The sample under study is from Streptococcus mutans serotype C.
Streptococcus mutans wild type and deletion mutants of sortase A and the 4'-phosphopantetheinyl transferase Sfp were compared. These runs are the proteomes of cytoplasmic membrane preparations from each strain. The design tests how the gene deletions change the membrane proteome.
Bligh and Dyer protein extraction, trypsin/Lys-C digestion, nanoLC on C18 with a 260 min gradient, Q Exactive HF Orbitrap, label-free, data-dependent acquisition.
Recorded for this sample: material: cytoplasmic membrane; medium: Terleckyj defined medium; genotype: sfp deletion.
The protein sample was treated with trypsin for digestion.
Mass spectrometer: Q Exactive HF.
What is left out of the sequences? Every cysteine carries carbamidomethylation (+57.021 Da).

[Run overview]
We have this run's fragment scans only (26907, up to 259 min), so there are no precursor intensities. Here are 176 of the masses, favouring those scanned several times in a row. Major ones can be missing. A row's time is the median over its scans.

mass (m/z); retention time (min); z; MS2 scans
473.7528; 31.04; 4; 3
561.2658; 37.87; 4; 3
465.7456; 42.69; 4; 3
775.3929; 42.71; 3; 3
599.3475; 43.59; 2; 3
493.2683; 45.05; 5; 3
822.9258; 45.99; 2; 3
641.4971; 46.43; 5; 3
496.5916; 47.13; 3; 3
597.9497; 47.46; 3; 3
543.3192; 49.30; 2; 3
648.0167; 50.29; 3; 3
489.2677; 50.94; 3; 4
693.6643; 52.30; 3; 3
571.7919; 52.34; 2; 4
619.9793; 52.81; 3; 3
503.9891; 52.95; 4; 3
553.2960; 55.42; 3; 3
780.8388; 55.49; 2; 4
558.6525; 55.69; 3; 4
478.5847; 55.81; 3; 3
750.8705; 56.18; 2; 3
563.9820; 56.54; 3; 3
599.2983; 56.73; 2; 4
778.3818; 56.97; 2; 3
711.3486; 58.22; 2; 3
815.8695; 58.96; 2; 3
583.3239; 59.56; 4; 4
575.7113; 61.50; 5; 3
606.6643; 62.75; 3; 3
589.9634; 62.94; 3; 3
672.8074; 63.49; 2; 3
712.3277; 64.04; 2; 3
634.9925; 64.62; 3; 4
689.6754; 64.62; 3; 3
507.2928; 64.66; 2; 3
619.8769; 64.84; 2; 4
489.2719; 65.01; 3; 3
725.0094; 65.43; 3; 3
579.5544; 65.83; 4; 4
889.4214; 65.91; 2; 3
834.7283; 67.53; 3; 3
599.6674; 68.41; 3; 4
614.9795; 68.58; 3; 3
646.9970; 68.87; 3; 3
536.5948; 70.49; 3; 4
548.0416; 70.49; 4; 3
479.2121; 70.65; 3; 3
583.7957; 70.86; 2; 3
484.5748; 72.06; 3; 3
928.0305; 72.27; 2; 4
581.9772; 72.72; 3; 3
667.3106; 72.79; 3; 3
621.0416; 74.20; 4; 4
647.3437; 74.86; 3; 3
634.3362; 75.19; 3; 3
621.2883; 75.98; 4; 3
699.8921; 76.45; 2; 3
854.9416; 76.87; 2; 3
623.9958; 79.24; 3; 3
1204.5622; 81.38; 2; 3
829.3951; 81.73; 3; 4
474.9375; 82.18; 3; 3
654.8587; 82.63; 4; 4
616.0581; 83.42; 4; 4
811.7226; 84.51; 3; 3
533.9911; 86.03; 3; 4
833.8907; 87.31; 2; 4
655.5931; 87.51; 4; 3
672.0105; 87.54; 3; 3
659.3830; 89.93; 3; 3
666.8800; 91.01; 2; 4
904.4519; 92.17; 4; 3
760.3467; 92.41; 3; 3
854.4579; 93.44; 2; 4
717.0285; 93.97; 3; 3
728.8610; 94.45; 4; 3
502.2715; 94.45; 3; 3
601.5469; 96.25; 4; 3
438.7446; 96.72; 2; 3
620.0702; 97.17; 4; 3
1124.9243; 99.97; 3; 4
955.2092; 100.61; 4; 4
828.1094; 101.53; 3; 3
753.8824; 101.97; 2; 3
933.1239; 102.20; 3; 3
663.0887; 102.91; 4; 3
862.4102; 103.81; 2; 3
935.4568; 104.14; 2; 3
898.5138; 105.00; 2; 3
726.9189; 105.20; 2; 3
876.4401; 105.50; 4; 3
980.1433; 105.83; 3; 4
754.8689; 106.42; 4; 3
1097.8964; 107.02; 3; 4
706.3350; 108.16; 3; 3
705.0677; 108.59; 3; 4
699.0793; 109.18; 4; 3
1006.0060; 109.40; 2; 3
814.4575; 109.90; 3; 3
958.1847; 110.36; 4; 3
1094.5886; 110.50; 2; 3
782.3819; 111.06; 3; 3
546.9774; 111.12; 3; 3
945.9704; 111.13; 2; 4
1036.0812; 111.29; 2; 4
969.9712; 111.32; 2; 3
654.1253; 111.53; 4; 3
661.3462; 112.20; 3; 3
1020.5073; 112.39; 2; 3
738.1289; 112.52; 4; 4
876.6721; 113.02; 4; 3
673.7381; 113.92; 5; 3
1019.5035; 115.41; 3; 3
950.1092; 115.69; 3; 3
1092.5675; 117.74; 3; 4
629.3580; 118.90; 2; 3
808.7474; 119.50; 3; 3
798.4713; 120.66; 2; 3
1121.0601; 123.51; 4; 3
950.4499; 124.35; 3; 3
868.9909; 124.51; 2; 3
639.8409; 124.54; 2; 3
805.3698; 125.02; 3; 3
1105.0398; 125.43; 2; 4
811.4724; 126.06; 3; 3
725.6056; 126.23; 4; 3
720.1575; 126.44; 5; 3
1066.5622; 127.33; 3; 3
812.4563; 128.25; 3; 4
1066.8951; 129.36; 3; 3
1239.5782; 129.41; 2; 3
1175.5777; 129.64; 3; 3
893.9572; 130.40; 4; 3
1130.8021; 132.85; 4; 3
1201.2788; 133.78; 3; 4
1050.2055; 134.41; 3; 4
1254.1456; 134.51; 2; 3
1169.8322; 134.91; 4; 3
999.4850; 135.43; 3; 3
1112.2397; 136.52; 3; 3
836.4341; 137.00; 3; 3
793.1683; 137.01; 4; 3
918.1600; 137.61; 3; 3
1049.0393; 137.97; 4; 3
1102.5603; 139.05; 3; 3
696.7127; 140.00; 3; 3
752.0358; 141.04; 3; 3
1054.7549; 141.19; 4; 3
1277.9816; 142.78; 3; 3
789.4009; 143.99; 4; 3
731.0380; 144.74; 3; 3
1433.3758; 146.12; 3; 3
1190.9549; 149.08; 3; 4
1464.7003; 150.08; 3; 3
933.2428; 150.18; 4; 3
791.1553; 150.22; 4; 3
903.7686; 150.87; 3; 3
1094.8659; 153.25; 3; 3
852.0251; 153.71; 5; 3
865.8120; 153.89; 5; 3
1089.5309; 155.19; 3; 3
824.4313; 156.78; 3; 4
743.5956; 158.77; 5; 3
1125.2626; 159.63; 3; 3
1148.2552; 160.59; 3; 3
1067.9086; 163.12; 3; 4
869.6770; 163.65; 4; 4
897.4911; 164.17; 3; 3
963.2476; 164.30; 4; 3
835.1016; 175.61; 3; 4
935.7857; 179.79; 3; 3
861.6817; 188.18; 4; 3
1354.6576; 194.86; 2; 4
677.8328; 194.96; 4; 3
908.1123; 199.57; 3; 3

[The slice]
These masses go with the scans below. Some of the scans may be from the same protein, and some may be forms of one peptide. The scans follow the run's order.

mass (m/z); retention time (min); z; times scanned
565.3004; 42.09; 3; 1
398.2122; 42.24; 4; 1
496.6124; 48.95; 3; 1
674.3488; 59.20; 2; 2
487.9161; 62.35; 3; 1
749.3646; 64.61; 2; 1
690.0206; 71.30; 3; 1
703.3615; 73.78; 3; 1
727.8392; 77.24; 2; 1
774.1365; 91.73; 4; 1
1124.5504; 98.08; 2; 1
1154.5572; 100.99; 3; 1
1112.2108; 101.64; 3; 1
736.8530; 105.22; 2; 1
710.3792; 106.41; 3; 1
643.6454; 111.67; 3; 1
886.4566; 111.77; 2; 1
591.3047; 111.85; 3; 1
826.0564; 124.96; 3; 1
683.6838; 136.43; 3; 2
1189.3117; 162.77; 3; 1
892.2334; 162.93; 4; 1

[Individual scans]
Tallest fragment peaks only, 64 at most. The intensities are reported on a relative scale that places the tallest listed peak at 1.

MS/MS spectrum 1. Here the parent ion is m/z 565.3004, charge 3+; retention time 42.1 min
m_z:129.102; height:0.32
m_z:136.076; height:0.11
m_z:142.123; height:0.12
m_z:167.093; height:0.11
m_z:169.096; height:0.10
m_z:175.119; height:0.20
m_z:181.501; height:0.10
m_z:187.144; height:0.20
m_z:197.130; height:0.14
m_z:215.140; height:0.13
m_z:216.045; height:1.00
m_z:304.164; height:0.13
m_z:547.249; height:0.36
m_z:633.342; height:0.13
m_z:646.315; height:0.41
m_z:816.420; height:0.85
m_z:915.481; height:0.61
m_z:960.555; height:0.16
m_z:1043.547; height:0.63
Peak assignments: y_1 +R (175.119); y_2 +E (304.164); y_4 +NE (547.249); y_5 +V (646.315); y_7 +GL (816.420); y_8 +V (915.481); y_9 +Q (1043.547); b_2 +LT (215.140); b_2-H2O (197.130); b_6-H2O (633.342); a_2 (187.144)
Proposed peptides:
- LTEIGHQVGLVNEER	99%
Protein: tRNA uridine 5-carboxymethylaminomethyl modification enzyme MnmG (mnmG, Q8DRS6)

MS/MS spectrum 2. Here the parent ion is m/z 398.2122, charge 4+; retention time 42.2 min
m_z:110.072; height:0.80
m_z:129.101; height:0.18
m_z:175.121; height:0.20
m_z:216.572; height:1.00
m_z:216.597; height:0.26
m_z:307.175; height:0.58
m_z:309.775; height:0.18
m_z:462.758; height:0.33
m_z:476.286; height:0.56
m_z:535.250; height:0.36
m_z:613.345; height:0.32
Peak assignments: y_1 +R (175.121); y_4 +SIT (476.286); y_5 +H (613.345); y_5(2+) (307.175); b_5 (535.250); y_8-H2O(2+) (462.758); imm H (110.072)
Proposed peptides:
- KDFGSIESIHSITR	90%
Protein: ABC transporter permease/substrate binding protein (IGS65_002940, A0AAX1K4T5)

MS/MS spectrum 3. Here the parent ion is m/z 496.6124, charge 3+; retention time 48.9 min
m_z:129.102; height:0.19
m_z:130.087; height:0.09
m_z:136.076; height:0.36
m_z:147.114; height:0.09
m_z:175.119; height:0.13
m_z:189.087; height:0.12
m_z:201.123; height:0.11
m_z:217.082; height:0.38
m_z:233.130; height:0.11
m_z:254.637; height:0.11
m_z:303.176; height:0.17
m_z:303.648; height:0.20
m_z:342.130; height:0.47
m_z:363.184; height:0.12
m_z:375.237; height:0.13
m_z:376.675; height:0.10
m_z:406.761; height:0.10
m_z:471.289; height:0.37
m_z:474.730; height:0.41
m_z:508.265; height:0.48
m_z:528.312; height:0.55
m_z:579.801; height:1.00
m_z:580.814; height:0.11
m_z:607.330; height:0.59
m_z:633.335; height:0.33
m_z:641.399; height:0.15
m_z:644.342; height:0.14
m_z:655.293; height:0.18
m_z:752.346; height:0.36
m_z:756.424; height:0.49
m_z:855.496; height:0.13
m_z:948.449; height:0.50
Peak assignments: y_1 +K (147.114); y_4 +PNL (471.289); y_5 +G (528.312); y_6 +L (641.399); y_7 +D (756.424); y_8 +V (855.496); b_5 (633.335); y_1-H2O (129.102); y_1-NH3 (130.087); imm Y (136.076)
Proposed peptides:
- YKNNIVDLGPNLK	99%
Protein: ABC transporter permease/substrate binding protein (IGS65_002940, A0AAX1K4T5)

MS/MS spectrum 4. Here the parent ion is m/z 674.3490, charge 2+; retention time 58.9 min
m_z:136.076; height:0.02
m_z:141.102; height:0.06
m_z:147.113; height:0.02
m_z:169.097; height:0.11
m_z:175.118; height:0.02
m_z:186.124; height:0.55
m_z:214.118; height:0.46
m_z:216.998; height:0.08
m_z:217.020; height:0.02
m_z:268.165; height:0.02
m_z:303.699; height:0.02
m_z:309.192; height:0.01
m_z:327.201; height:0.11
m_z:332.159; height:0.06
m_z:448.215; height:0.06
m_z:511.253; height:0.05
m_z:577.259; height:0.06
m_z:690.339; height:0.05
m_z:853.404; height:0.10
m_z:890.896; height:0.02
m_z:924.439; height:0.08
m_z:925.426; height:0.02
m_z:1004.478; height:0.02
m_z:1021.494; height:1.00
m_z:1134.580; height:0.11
Peak assignments: y_1 +R (175.118); y_4 +SGE (448.215); y_5 +E (577.259); y_6 +L (690.339); y_7 +Y (853.404); y_8 +A (924.439); y_9 +P (1021.494); y_9(2+) (511.253); y_10 +I (1134.580); b_2 +NV (214.118); b_3 +I (327.201); y_9-NH3 (1004.478); b_3-H2O (309.192); a_2 (186.124); PA-CO internal (141.102); PA internal (169.097); PAY internal (332.159); imm Y (136.076)
Proposed peptides:
- NVIPAYLESGER	99%
Protein: Glucose-1-phosphate adenylyltransferase (glgC, Q8DT53)

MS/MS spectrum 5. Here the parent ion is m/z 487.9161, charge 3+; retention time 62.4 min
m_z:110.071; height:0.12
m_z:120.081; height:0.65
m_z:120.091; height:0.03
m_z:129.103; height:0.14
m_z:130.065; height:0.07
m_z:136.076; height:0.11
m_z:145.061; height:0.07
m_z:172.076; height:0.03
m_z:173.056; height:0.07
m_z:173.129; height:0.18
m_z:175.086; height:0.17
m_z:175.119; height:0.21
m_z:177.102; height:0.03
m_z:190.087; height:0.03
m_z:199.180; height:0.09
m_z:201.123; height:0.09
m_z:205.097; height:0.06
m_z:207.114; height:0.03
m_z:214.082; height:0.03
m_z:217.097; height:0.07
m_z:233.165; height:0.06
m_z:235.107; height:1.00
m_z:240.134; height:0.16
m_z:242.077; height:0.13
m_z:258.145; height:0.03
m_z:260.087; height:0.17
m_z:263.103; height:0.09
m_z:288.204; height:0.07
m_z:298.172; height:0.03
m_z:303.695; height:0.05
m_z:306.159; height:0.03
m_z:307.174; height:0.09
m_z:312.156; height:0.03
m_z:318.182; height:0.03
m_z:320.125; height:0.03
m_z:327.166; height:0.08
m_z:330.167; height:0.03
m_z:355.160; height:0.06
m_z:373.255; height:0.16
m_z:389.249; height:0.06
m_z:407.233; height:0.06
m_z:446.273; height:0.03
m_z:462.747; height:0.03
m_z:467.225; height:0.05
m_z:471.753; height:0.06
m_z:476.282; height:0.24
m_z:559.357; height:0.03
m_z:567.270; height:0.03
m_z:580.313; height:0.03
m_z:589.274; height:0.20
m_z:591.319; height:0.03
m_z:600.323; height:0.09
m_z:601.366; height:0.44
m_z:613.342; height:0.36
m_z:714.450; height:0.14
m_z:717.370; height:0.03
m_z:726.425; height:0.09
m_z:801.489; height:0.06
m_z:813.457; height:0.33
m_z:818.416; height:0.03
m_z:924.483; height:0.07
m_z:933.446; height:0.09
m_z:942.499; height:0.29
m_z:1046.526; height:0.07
Compared with scan 2, the neutral mass is about 128.09 Da lighter. Recurring here: that scan's y_1, y_4, y_5 and y_5(2+).
Peak assignments: y_1 +R (175.119); y_3 +IT (389.249); y_4 +S (476.282); y_5 +H (613.342); y_5(2+) (307.174); y_6 +I (726.425); y_7 +S (813.457); y_7(2+) (407.233); y_8 +E (942.499); y_8(2+) (471.753); y_11(2+) +GSI (600.323); b_2 +DF (263.103); b_3 +G (320.125); y_5-H2O(2+) (298.172); y_8-H2O (924.483); y_8-H2O(2+) (462.747); y_11-H2O(2+) (591.319); a_2 (235.107); GS internal (145.061); SI-CO internal (173.129); FG-CO internal (177.102); SI internal (201.123); FG internal (205.097); GSI-H2O internal (240.134); GSI internal (258.145); SIE-H2O internal (312.156); SIE internal (330.167); ESIH internal (467.225); imm H (110.071); imm F (120.081)
Proposed peptides:
- DFGSIESIHSITR	98%
Protein: ABC transporter permease/substrate binding protein (IGS65_002940, A0AAX1K4T5)
Apparently also in the isolation window: VGFLLDTKGPEMR [z=3] - y_2 (306.159); y_5 (589.274); y_6 (717.370); y_7 (818.416); y_8 (933.446); y_9 (1046.526)

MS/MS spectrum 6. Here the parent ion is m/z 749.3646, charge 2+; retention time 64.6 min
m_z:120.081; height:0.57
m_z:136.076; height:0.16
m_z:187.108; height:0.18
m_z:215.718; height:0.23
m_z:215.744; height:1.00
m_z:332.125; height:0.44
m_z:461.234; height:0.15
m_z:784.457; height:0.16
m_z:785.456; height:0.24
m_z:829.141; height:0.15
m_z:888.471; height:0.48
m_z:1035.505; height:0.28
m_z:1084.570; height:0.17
Peak assignments: y_5 (461.234); y_10 (888.471); y_11 +M[+15.9949] (1035.505); b_3-H2O (332.125); imm F (120.081)
Proposed peptides:
- DSFIM[+15.9949]SGAVIGEGAK	60%
- something else	40%
Protein: Glucose-1-phosphate adenylyltransferase (glgC, Q8DT53), if the peptide is right

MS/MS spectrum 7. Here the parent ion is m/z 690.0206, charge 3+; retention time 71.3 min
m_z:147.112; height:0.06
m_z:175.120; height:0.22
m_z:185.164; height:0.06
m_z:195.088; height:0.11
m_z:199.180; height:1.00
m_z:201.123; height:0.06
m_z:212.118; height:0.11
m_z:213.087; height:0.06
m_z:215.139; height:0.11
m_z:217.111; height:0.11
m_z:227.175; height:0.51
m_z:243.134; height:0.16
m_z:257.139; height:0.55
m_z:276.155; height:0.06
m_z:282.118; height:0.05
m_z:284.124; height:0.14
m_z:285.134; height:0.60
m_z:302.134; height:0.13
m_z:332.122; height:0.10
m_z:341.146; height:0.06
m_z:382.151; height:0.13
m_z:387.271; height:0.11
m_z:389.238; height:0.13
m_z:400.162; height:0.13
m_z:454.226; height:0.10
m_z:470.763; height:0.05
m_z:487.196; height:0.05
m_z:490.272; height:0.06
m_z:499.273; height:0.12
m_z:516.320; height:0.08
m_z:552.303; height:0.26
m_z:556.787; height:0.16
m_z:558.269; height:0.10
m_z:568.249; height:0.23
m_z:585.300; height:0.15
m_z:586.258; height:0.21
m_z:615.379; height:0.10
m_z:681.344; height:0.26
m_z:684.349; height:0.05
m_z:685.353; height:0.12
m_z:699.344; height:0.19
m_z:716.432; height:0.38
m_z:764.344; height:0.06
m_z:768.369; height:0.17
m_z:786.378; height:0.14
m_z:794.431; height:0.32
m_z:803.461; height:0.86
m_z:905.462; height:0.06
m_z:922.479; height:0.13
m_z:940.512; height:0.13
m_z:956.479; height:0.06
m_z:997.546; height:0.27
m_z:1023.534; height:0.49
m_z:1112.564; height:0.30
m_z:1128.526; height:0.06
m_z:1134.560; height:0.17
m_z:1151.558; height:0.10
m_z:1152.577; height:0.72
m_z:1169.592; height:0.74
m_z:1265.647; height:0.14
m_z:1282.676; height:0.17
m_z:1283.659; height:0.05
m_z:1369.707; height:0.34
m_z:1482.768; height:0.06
Peak assignments: y_1 +R (175.120); y_3 +IV (387.271); y_4 +E (516.320); y_5 +V (615.379); y_6 +T (716.432); y_7 +S (803.461); y_8 +H (940.512); y_8(2+) (470.763); y_9 +G (997.546); y_9(2+) (499.273); y_10 +N[+0.9840] (1112.564); y_10(2+) (556.787); y_11 +G (1169.592); y_11(2+) (585.300); y_12 +L (1282.676); y_13 +S (1369.707); y_13(2+) (685.353); y_14 +L (1482.768); b_2 +HF (285.134); b_3 +D (400.162); b_4 +S (487.196); b_5 +V (586.258); b_6 +L (699.344); b_7 +S (786.378); b_9 +LG (956.479); b_11 +N[+0.9840]G (1128.526); y_9-H2O(2+) (490.272); y_11-H2O (1151.558); y_11-NH3 (1152.577); y_12-NH3 (1265.647); b_3-H2O (382.151); b_5-H2O (568.249); b_6-H2O (681.344); b_7-H2O (768.369); a_2 (257.139); a_5 (558.269); precursor-NH3(3+) (684.349); GH internal (195.088); LS internal (201.123); EI-CO internal (215.139); EI internal (243.134); GHS internal (282.118); DSV-H2O internal (284.124); DSV internal (302.134)
Proposed peptides:
- HFDSVLSLGN[+0.9840]GHSTVEIVR	99%
Protein: Trk system potassium uptake protein TrkA (IGS65_000920, A0AAX1K2S7)

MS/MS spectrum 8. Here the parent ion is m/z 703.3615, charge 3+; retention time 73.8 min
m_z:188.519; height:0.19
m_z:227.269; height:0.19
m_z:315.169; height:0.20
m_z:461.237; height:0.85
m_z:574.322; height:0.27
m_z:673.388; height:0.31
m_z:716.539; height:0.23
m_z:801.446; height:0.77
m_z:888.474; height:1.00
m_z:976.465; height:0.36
Peak assignments: y_5 (461.237); y_6 +I (574.322); y_7 +V (673.388); y_9 +GA (801.446); y_10 +S (888.474); b_9 (976.465); SGAV internal (315.169)
Proposed peptides:
- EGAQIKDSFIMSGAVIGEGAK	90%
Protein: Glucose-1-phosphate adenylyltransferase (glgC, Q8DT53)

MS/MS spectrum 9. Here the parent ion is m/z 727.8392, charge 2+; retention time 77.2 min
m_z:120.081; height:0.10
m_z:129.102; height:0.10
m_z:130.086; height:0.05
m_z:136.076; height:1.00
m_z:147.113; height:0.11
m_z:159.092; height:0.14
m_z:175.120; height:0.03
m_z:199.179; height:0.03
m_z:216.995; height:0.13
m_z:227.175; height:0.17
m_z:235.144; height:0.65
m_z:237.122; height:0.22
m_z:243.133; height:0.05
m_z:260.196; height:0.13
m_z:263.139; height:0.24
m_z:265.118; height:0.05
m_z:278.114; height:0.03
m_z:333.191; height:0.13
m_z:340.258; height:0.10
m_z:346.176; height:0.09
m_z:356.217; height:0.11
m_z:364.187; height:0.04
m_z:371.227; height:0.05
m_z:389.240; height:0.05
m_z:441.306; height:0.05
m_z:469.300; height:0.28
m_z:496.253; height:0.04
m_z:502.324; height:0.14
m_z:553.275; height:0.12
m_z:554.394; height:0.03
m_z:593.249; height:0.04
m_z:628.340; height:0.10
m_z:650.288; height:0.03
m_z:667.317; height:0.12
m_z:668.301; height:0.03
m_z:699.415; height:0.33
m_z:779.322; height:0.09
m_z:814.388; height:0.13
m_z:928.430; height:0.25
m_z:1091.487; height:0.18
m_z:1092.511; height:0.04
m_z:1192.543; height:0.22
Peak assignments: y_1 +K (147.113); y_2 +W (333.191); y_3 +Y (496.253); y_4 +G (553.275); y_5 +N (667.317); y_6 +F (814.388); y_7 +N (928.430); y_8 +Y (1091.487); y_9 +T (1192.543); b_2 +VY (263.139); b_3 +T (364.187); y_1-H2O (129.102); y_1-NH3 (130.086); y_5-NH3 (650.288); b_3-H2O (346.176); a_2 (235.144); YT-CO internal (237.122); YT internal (265.118); YN internal (278.114); imm F (120.081); imm Y (136.076); imm W (159.092)
Proposed peptides:
- VYTYNFNGYWK	99%
Protein: Glucose-1-phosphate adenylyltransferase (glgC, Q8DT53)

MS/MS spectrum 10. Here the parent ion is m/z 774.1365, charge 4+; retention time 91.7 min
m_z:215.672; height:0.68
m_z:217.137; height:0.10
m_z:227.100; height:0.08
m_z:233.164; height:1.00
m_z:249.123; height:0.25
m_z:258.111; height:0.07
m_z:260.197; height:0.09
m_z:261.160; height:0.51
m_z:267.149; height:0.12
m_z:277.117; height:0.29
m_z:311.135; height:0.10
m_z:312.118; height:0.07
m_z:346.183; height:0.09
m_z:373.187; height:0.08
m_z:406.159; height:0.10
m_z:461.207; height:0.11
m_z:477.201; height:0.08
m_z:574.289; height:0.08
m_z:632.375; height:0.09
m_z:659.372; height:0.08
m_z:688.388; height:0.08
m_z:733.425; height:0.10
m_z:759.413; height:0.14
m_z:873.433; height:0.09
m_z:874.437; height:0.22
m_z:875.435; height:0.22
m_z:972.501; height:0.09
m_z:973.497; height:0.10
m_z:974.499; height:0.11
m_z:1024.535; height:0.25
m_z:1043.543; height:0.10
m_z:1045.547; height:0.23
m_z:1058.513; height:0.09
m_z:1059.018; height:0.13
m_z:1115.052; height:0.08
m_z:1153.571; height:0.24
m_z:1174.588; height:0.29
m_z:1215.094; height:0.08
Peak assignments: y_2 +LK (260.197); y_6 (632.375); y_7 +T (733.425); y_9 +YQ (1024.535); y_10 +E (1153.571); y_19(2+) (1058.513); y_20(2+) +L (1115.052); b_2 +IF (261.160); a_2 (233.164); FEE internal (406.159); y_19(2+) M+1 (1059.018)
Proposed peptides:
- IFFEEAQLDDKGNASFKEYQTGPFALK	90%
Protein: Hydroxymethylglutaryl-CoA synthase (IGS65_003480, A0AAX1K430)
Apparently also in the isolation window: MLQEAVDALIDNGR [z=2] - y_3 (346.183); b_3 (373.187); y_4 (461.207); y_5 (574.289); y_8 (873.433); y_9 (972.501); y_10 (1043.543)

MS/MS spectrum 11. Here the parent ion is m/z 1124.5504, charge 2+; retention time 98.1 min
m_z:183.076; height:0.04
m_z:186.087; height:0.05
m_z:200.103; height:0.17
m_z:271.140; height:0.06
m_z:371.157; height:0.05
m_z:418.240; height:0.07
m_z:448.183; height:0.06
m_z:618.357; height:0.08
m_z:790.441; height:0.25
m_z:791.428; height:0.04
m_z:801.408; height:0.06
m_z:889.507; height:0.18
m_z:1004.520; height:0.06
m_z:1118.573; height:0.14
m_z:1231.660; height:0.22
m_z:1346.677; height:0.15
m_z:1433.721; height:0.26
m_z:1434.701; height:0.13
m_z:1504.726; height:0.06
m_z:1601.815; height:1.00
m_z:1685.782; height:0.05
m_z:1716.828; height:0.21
Peak assignments: y_4 (418.240); y_6 +TV (618.357); y_8 +TA (790.441); y_9 +V (889.507); y_11 +ND (1118.573); y_12 +I (1231.660); y_13 +D (1346.677); y_14 +S (1433.721); y_16 +PA (1601.815); y_16(2+) (801.408); y_17 +D (1716.828); b_2 +AQ (200.103); b_3 +A (271.140); b_2-NH3 (183.076); AN internal (186.087); DPAS internal (371.157); ANFD internal (448.183)
Proposed peptides:
- AQANFDPASDINDVTATVSGVR	99%
Protein: Uncharacterized protein (SMU_503c, Q8DVI5)

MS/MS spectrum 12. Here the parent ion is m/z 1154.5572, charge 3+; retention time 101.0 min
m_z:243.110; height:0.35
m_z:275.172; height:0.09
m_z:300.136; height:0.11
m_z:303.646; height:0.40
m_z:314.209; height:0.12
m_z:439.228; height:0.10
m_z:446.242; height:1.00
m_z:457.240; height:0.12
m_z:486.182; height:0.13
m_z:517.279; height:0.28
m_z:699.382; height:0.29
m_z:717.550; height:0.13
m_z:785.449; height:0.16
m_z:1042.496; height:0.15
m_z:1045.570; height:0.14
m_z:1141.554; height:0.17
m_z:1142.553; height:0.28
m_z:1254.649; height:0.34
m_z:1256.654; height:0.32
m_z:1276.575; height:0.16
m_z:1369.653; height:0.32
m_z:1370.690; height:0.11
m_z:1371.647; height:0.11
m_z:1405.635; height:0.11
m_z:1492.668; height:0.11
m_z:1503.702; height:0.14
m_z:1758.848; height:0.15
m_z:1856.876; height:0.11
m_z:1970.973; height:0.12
Peak assignments: y_2 +KQ (275.172); y_7 (785.449); y_9 +PY (1045.570); y_11 +PN (1256.654); y_15 (1758.848); b_3 +GGQ (243.110); b_5 +LT (457.240); b_5-H2O (439.228)
Proposed peptides:
- GGQLTPIMFTGSVDGEIDYSHPNPYPVSLNKQ	60%
- something else	40%
Protein: Uncharacterized protein (SMU_503c, Q8DVI5), if the peptide is right

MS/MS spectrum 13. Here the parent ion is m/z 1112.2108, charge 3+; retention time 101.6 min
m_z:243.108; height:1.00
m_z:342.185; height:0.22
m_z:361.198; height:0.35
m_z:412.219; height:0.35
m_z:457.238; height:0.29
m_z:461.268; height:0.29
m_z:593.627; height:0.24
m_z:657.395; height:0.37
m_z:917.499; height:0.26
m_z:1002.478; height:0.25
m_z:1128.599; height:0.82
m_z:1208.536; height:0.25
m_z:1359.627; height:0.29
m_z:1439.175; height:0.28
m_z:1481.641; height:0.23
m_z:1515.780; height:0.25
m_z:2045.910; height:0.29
Peak assignments: y_4 (461.268); y_6 +PV (657.395); y_8 +PY (917.499); y_10 +PN (1128.599); y_13 +YSH (1515.780); y_26(2+) (1439.175); b_3 +GGQ (243.108); b_5 +LT (457.238); PIM internal (342.185)
Proposed peptides:
- GGQLTPIMFTGSVDGEIDYSHPNPYPVSLNK selected as M+1	60%
- something else	40%
Protein: Uncharacterized protein (SMU_503c, Q8DVI5), if the peptide is right

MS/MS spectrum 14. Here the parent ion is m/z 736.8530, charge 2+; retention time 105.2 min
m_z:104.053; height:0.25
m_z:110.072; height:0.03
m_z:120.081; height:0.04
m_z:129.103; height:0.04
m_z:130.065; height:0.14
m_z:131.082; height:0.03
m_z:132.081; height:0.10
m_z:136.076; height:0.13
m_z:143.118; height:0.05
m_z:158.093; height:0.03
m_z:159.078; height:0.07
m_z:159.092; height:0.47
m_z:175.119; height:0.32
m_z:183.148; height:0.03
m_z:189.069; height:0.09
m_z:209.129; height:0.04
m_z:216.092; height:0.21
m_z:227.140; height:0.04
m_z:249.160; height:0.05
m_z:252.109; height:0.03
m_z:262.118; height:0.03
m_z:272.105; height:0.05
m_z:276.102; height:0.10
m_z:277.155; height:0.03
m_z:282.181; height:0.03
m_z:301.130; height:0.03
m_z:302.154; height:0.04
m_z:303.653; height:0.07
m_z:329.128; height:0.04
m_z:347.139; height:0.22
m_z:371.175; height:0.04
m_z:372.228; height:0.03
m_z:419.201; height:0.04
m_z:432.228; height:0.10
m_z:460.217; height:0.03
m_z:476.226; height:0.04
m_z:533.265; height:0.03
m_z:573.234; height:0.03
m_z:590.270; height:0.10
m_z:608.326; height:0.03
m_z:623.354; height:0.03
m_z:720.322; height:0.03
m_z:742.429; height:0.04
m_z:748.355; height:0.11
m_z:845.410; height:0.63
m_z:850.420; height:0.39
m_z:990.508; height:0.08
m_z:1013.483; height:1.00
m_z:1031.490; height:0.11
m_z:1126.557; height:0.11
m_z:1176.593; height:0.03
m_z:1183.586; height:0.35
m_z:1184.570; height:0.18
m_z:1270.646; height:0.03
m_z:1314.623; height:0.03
Peak assignments: y_1 +R (175.119); y_3 +WD (476.226); y_4 +N (590.270); y_6 +IF (850.420); y_7 +Y (1013.483); y_8 +I (1126.557); y_9 +G (1183.586); y_10 +M (1314.623); b_2 +AS (159.078); b_4 +MG (347.139); b_5 +I (460.217); y_1-NH3 (158.093); y_4-NH3 (573.234); y_5-NH3 (720.322); b_3-H2O (272.105); b_4-H2O (329.128); a_2 (131.082); a_3 (262.118); a_5 (432.228); MG internal (189.069); IY-CO internal (249.160); SMG internal (276.102); IY internal (277.155); NW internal (301.130); MGI internal (302.154); imm M (104.053); imm F (120.081); imm Y (136.076); imm W (159.092)
Proposed peptides:
- ASMGIYIFNWDR	99%
Protein: Glucose-1-phosphate adenylyltransferase (glgC, Q8DT53)
Apparently also in the isolation window: DFRPLLM[+15.9949]TWWPSQETQR [z=3] - b_3 (419.201); y_4 (533.265); b_6 (742.429); y_6 (748.355); y_7 (845.410); b_8 (990.508); y_8 (1031.490); b_9 (1176.593)

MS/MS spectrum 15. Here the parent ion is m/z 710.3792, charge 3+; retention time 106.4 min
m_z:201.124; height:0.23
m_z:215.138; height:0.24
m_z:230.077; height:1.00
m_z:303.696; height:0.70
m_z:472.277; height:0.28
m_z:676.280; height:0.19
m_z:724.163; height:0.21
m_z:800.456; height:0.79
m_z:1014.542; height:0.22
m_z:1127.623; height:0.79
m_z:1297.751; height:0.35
Peak assignments: y_7 (800.456); y_9 +DV (1014.542); y_10 +I (1127.623); y_12 +AV (1297.751); b_2 +DN (230.077); SL internal (201.124); LT internal (215.138)
Proposed peptides:
- DNMASLTVAVIDVPLKEASR	90%
Protein: Glucose-1-phosphate adenylyltransferase (glgC, Q8DT53)

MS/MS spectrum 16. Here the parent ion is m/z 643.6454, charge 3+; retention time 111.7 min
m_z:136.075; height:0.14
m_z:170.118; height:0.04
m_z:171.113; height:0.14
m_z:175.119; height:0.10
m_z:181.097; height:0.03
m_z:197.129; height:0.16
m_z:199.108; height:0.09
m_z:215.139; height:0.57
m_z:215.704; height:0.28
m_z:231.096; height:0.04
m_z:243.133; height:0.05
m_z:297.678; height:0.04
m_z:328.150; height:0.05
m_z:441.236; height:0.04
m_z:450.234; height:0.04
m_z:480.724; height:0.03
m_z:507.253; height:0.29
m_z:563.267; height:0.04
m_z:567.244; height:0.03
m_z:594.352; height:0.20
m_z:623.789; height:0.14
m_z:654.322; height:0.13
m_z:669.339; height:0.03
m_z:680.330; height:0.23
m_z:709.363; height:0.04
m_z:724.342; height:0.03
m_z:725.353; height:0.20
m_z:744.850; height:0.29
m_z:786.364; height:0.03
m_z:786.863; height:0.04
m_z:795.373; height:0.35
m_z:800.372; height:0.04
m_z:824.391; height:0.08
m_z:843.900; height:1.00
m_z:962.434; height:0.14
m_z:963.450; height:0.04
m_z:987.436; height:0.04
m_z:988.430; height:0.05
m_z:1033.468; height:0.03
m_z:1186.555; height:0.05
Peak assignments: y_1 +R (175.119); y_4 +STS (450.234); y_5 +G (507.253); y_6 +F (654.322); y_7 +A (725.353); y_11(2+) (567.244); y_12(2+) +I (623.789); y_13(2+) +L (680.330); y_14(2+) +E (744.850); y_15(2+) +T (795.373); y_16(2+) +P (843.900); b_2 +EI (243.133); b_4 +PT (441.236); y_15-H2O(2+) (786.364); y_15-NH3(2+) (786.863); b_11-H2O (1186.555); a_2 (215.139); PT-CO internal (171.113); PT-H2O internal (181.097); PT internal (199.108); TE internal (231.096); PTE internal (328.150)
Proposed peptides:
- EIPTELIEAADAFGSTSR with a sodium ion in place of a proton (+21.982 Da) (unlocalised)	90%
Protein: ABC transporter permease/substrate binding protein (IGS65_002940, A0AAX1K4T5)

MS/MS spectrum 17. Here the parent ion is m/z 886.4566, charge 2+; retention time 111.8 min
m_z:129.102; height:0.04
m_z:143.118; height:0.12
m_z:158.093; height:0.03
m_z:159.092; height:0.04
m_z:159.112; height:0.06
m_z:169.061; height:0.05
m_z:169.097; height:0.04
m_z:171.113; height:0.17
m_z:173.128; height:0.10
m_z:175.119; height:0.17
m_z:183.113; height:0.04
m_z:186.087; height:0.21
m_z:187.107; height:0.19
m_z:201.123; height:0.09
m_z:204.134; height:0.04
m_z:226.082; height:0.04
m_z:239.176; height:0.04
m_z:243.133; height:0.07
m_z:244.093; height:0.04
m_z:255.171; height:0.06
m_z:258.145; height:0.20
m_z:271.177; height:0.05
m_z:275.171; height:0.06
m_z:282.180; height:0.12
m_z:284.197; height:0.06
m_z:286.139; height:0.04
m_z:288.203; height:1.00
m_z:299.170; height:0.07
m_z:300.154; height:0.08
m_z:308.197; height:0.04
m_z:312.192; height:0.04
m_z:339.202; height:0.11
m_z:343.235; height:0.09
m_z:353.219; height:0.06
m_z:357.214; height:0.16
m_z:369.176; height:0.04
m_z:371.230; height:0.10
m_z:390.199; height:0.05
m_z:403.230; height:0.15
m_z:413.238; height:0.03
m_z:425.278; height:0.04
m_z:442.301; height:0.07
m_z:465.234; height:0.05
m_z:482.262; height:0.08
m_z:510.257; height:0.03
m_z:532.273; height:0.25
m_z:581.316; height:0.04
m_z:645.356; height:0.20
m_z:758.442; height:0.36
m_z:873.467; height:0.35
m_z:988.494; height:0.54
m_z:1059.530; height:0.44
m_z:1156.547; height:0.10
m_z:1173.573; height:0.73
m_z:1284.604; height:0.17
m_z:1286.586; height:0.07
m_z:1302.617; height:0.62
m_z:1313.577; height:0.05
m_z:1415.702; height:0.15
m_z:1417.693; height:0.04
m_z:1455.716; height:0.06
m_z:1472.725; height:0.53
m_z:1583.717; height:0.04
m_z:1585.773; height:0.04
Peak assignments: y_1 +R (175.119); y_2 +L (288.203); y_3 +D (403.230); y_4 +E (532.273); y_5 +I (645.356); y_6 +L (758.442); y_7 +D (873.467); y_8 +D (988.494); y_9 +A (1059.530); y_10 +N (1173.573); y_11 +E (1302.617); y_12 +L (1415.702); y_13 +G (1472.725); b_2 +VS (187.107); b_4 +IG (357.214); y_1-NH3 (158.093); y_2-NH3 (271.177); y_10-NH3 (1156.547); y_11-H2O (1284.604); b_2-H2O (169.097); b_3-H2O (282.180); b_4-H2O (339.202); a_2 (159.112); IG-CO internal (143.118); IG internal (171.113); SI-CO internal (173.128); SI-H2O internal (183.113); NA internal (186.087); SI internal (201.123); EN-H2O internal (226.082); LE internal (243.133); EN internal (244.093); SIG internal (258.145); IGL internal (284.197); GLE internal (300.154); SIGL internal (371.230); IGLE internal (413.238)
Proposed peptides:
- VSIGLENADDLIEDLR	99%
Protein: O-acetylhomoserine sulfhydrylase (cysD, Q8DTY7)

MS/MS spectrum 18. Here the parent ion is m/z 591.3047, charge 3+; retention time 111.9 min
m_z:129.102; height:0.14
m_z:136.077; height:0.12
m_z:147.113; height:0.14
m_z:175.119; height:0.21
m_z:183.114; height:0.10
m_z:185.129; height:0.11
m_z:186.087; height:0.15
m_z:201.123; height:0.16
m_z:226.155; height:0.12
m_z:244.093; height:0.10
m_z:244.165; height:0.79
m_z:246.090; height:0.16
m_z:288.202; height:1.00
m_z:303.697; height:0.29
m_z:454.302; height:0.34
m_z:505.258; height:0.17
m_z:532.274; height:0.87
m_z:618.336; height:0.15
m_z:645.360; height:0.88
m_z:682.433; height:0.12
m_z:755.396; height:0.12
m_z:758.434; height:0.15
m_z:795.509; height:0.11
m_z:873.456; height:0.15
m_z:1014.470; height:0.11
Same neutral mass as scan 17, at another charge and at about the same time. The peaks in common include that scan's y_1, y_2, y_4, y_5, y_6 and y_7.
Peak assignments: y_1 +R (175.119); y_2 +L (288.202); y_4 +ED (532.274); y_5 +I (645.360); y_6 +L (758.434); y_7 +D (873.456); b_10 (1014.470); SI-H2O internal (183.114); NA internal (186.087); SI internal (201.123); EN internal (244.093)
Proposed peptides:
- VSIGLENADDLIEDLR	90%
Protein: O-acetylhomoserine sulfhydrylase (cysD, Q8DTY7)

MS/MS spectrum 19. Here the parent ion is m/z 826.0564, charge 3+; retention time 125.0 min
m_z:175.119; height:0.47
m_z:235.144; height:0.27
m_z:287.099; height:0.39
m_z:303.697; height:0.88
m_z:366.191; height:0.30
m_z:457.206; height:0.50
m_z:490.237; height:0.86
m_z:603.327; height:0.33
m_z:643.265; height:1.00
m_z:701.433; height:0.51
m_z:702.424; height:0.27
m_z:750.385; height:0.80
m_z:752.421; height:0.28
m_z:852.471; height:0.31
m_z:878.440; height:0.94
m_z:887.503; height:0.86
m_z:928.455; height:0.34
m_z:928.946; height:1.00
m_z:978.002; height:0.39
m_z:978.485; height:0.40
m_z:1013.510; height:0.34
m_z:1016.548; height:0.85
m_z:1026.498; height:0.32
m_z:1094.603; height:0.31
Peak assignments: nothing assigned
Proposed peptides: unknown

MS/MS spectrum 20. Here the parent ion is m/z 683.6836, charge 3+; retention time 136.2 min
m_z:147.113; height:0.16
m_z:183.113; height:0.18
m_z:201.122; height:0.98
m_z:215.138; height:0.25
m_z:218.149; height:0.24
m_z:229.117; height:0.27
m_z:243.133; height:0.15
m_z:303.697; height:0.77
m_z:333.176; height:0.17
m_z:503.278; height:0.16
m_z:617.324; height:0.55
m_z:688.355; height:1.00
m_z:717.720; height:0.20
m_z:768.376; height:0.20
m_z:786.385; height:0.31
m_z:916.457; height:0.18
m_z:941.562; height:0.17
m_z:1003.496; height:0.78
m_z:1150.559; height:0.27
Peak assignments: y_1 +K (147.113); y_2 +A (218.149); y_3 +D (333.176); y_5 +VA (503.278); y_6 +N (617.324); y_7 +A (688.355); y_9 +DL (916.457); y_10 +S (1003.496); y_11 +F (1150.559); b_2 +EV (229.117); b_7 (786.385); b_7-H2O (768.376); a_2 (201.122); LE-CO internal (215.138); LE internal (243.133)
Proposed peptides:
- EVIDSLEIFSDLANVADAK	99%
Protein: O-acetylhomoserine sulfhydrylase (cysD, Q8DTY7)

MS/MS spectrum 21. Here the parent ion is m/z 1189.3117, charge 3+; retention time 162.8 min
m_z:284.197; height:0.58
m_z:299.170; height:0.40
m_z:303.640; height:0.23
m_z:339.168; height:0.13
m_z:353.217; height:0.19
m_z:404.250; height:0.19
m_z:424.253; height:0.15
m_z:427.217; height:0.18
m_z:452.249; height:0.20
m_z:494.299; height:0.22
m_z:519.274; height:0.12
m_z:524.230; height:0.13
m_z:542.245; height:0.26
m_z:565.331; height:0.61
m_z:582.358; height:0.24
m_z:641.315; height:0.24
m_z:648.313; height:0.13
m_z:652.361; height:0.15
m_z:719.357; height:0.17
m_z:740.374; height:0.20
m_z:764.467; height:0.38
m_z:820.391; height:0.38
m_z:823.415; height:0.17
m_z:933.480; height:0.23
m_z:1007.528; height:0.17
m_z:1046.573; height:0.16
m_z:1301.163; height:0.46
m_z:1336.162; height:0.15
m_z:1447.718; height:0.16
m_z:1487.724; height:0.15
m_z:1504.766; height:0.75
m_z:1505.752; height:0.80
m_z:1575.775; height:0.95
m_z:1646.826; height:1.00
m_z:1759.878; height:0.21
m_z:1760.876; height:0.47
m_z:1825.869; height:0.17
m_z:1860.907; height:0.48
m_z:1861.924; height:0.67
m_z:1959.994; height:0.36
Peak assignments: y_3 +KEK (404.250); y_4 +D (519.274); y_5 +E (648.313); y_6 +A (719.357); y_7 +T (820.391); y_8 +L (933.480); y_9 +I (1046.573); y_13 (1447.718); y_14 +G (1504.766); y_15 +A (1575.775); y_16 +A (1646.826); y_17 +L (1759.878); y_18 +T (1860.907); y_19 +V (1959.994); y_26(2+) (1336.162); b_3 +GLL (284.197); b_6 +LNA (582.358); y_14-NH3 (1487.724); b_5-NH3 (494.299); b_6-NH3 (565.331); b_8-H2O (764.467); LNA internal (299.170); PITD internal (427.217); PITDD internal (542.245); y_18 M+1 (1861.924)
Proposed peptides:
- GLLLNALSIAPITDDVVTLAAGSANEILTAEDKEK	90%
Protein: Hydroxymethylglutaryl-CoA synthase (IGS65_003480, A0AAX1K430)

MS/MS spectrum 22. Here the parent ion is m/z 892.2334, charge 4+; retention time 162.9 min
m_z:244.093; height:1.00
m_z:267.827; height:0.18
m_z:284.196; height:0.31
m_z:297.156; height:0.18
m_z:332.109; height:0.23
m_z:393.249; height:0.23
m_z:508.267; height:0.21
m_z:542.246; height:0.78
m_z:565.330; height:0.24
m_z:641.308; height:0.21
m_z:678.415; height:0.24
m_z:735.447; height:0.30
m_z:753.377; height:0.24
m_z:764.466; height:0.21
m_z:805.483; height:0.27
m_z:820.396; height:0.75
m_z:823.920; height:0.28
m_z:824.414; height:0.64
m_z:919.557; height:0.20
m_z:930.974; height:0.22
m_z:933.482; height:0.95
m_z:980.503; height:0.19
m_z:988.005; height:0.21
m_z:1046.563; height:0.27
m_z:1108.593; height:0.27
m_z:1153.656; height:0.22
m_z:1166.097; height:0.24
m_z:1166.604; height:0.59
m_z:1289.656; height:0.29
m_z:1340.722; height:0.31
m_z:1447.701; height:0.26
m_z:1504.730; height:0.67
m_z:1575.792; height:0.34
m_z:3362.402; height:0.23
The same neutral mass as scan 21, in a different charge state and at about the same time. The peaks in common include that scan's b_3, y_7, y_8, y_9, y_13 and y_15.
Peak assignments: y_7 (820.396); y_8 +L (933.482); y_9 +I (1046.563); y_11 +NE (1289.656); y_13 +SA (1447.701); y_14 +G (1504.730); y_15 +A (1575.792); y_16(2+) +A (823.920); y_18(2+) +TL (930.974); y_19(2+) +V (980.503); b_3 +GLL (284.196); b_6-NH3 (565.330); b_7-NH3 (678.415); b_8-H2O (764.466); NE internal (244.093); TDD internal (332.109); PITDD internal (542.246); PITDDV internal (641.308)
Proposed peptides:
- GLLLNALSIAPITDDVVTLAAGSANEILTAEDKEK	90%
Protein: Hydroxymethylglutaryl-CoA synthase (IGS65_003480, A0AAX1K430)

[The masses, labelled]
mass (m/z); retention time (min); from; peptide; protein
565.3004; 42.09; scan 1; LTEIGHQVGLVNEER; mnmG
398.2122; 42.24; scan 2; KDFGSIESIHSITR; ABC transporter permease/substrate binding protein (A0AAX1K4T5)
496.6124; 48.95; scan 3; YKNNIVDLGPNLK; ABC transporter permease/substrate binding protein (A0AAX1K4T5)
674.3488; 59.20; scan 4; NVIPAYLESGER; glgC
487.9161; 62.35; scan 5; DFGSIESIHSITR; ABC transporter permease/substrate binding protein (A0AAX1K4T5)
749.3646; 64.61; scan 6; DSFIM[+15.9949]SGAVIGEGAK (uncertain); glgC, if the peptide is right
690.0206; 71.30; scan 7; HFDSVLSLGN[+0.9840]GHSTVEIVR; Trk system potassium uptake protein TrkA (A0AAX1K2S7)
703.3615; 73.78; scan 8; EGAQIKDSFIMSGAVIGEGAK; glgC
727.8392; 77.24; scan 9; VYTYNFNGYWK; glgC
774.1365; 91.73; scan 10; IFFEEAQLDDKGNASFKEYQTGPFALK; Hydroxymethylglutaryl-CoA synthase (A0AAX1K430)
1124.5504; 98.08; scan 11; AQANFDPASDINDVTATVSGVR; Uncharacterized protein (Q8DVI5)
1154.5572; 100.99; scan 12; GGQLTPIMFTGSVDGEIDYSHPNPYPVSLNKQ (uncertain); Uncharacterized protein (Q8DVI5), if the peptide is right
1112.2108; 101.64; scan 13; GGQLTPIMFTGSVDGEIDYSHPNPYPVSLNK selected as M+1 (uncertain); Uncharacterized protein (Q8DVI5), if the peptide is right
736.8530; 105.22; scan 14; ASMGIYIFNWDR; glgC
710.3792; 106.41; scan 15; DNMASLTVAVIDVPLKEASR; glgC
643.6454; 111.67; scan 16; EIPTELIEAADAFGSTSR + a sodium ion in place of a proton (+21.982 Da) (site open); ABC transporter permease/substrate binding protein (A0AAX1K4T5)
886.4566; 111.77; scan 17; VSIGLENADDLIEDLR; cysD
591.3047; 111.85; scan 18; VSIGLENADDLIEDLR; cysD
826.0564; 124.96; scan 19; unknown; -
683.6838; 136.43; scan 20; EVIDSLEIFSDLANVADAK; cysD
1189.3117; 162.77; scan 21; GLLLNALSIAPITDDVVTLAAGSANEILTAEDKEK; Hydroxymethylglutaryl-CoA synthase (A0AAX1K430)
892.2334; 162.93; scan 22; GLLLNALSIAPITDDVVTLAAGSANEILTAEDKEK; Hydroxymethylglutaryl-CoA synthase (A0AAX1K430)

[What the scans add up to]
- Scans 2, 3, 5 and 16: 4 peptides of ABC transporter permease/substrate binding protein (IGS65_002940, A0AAX1K4T5). These scans cover residues 181-198, 389-401 and 504-517 of its 576 residues.
- Scans 4, 8, 9, 14 and 15: 5 peptides of Glucose-1-phosphate adenylyltransferase (glgC, Q8DT53). These scans cover residues 143-162, 189-200, 221-243 and 320-340 of its 379 residues. Scan 6 may belong here too.
- Scans 10, 21 and 22: 2 peptides of Hydroxymethylglutaryl-CoA synthase (IGS65_003480, A0AAX1K430). These scans cover residues 36-70 and 350-376 of its 391 residues.
- Scans 17, 18 and 20: 2 peptides of O-acetylhomoserine sulfhydrylase (cysD, Q8DTY7). These scans cover residues 367-385 and 416-431 of its 437 residues.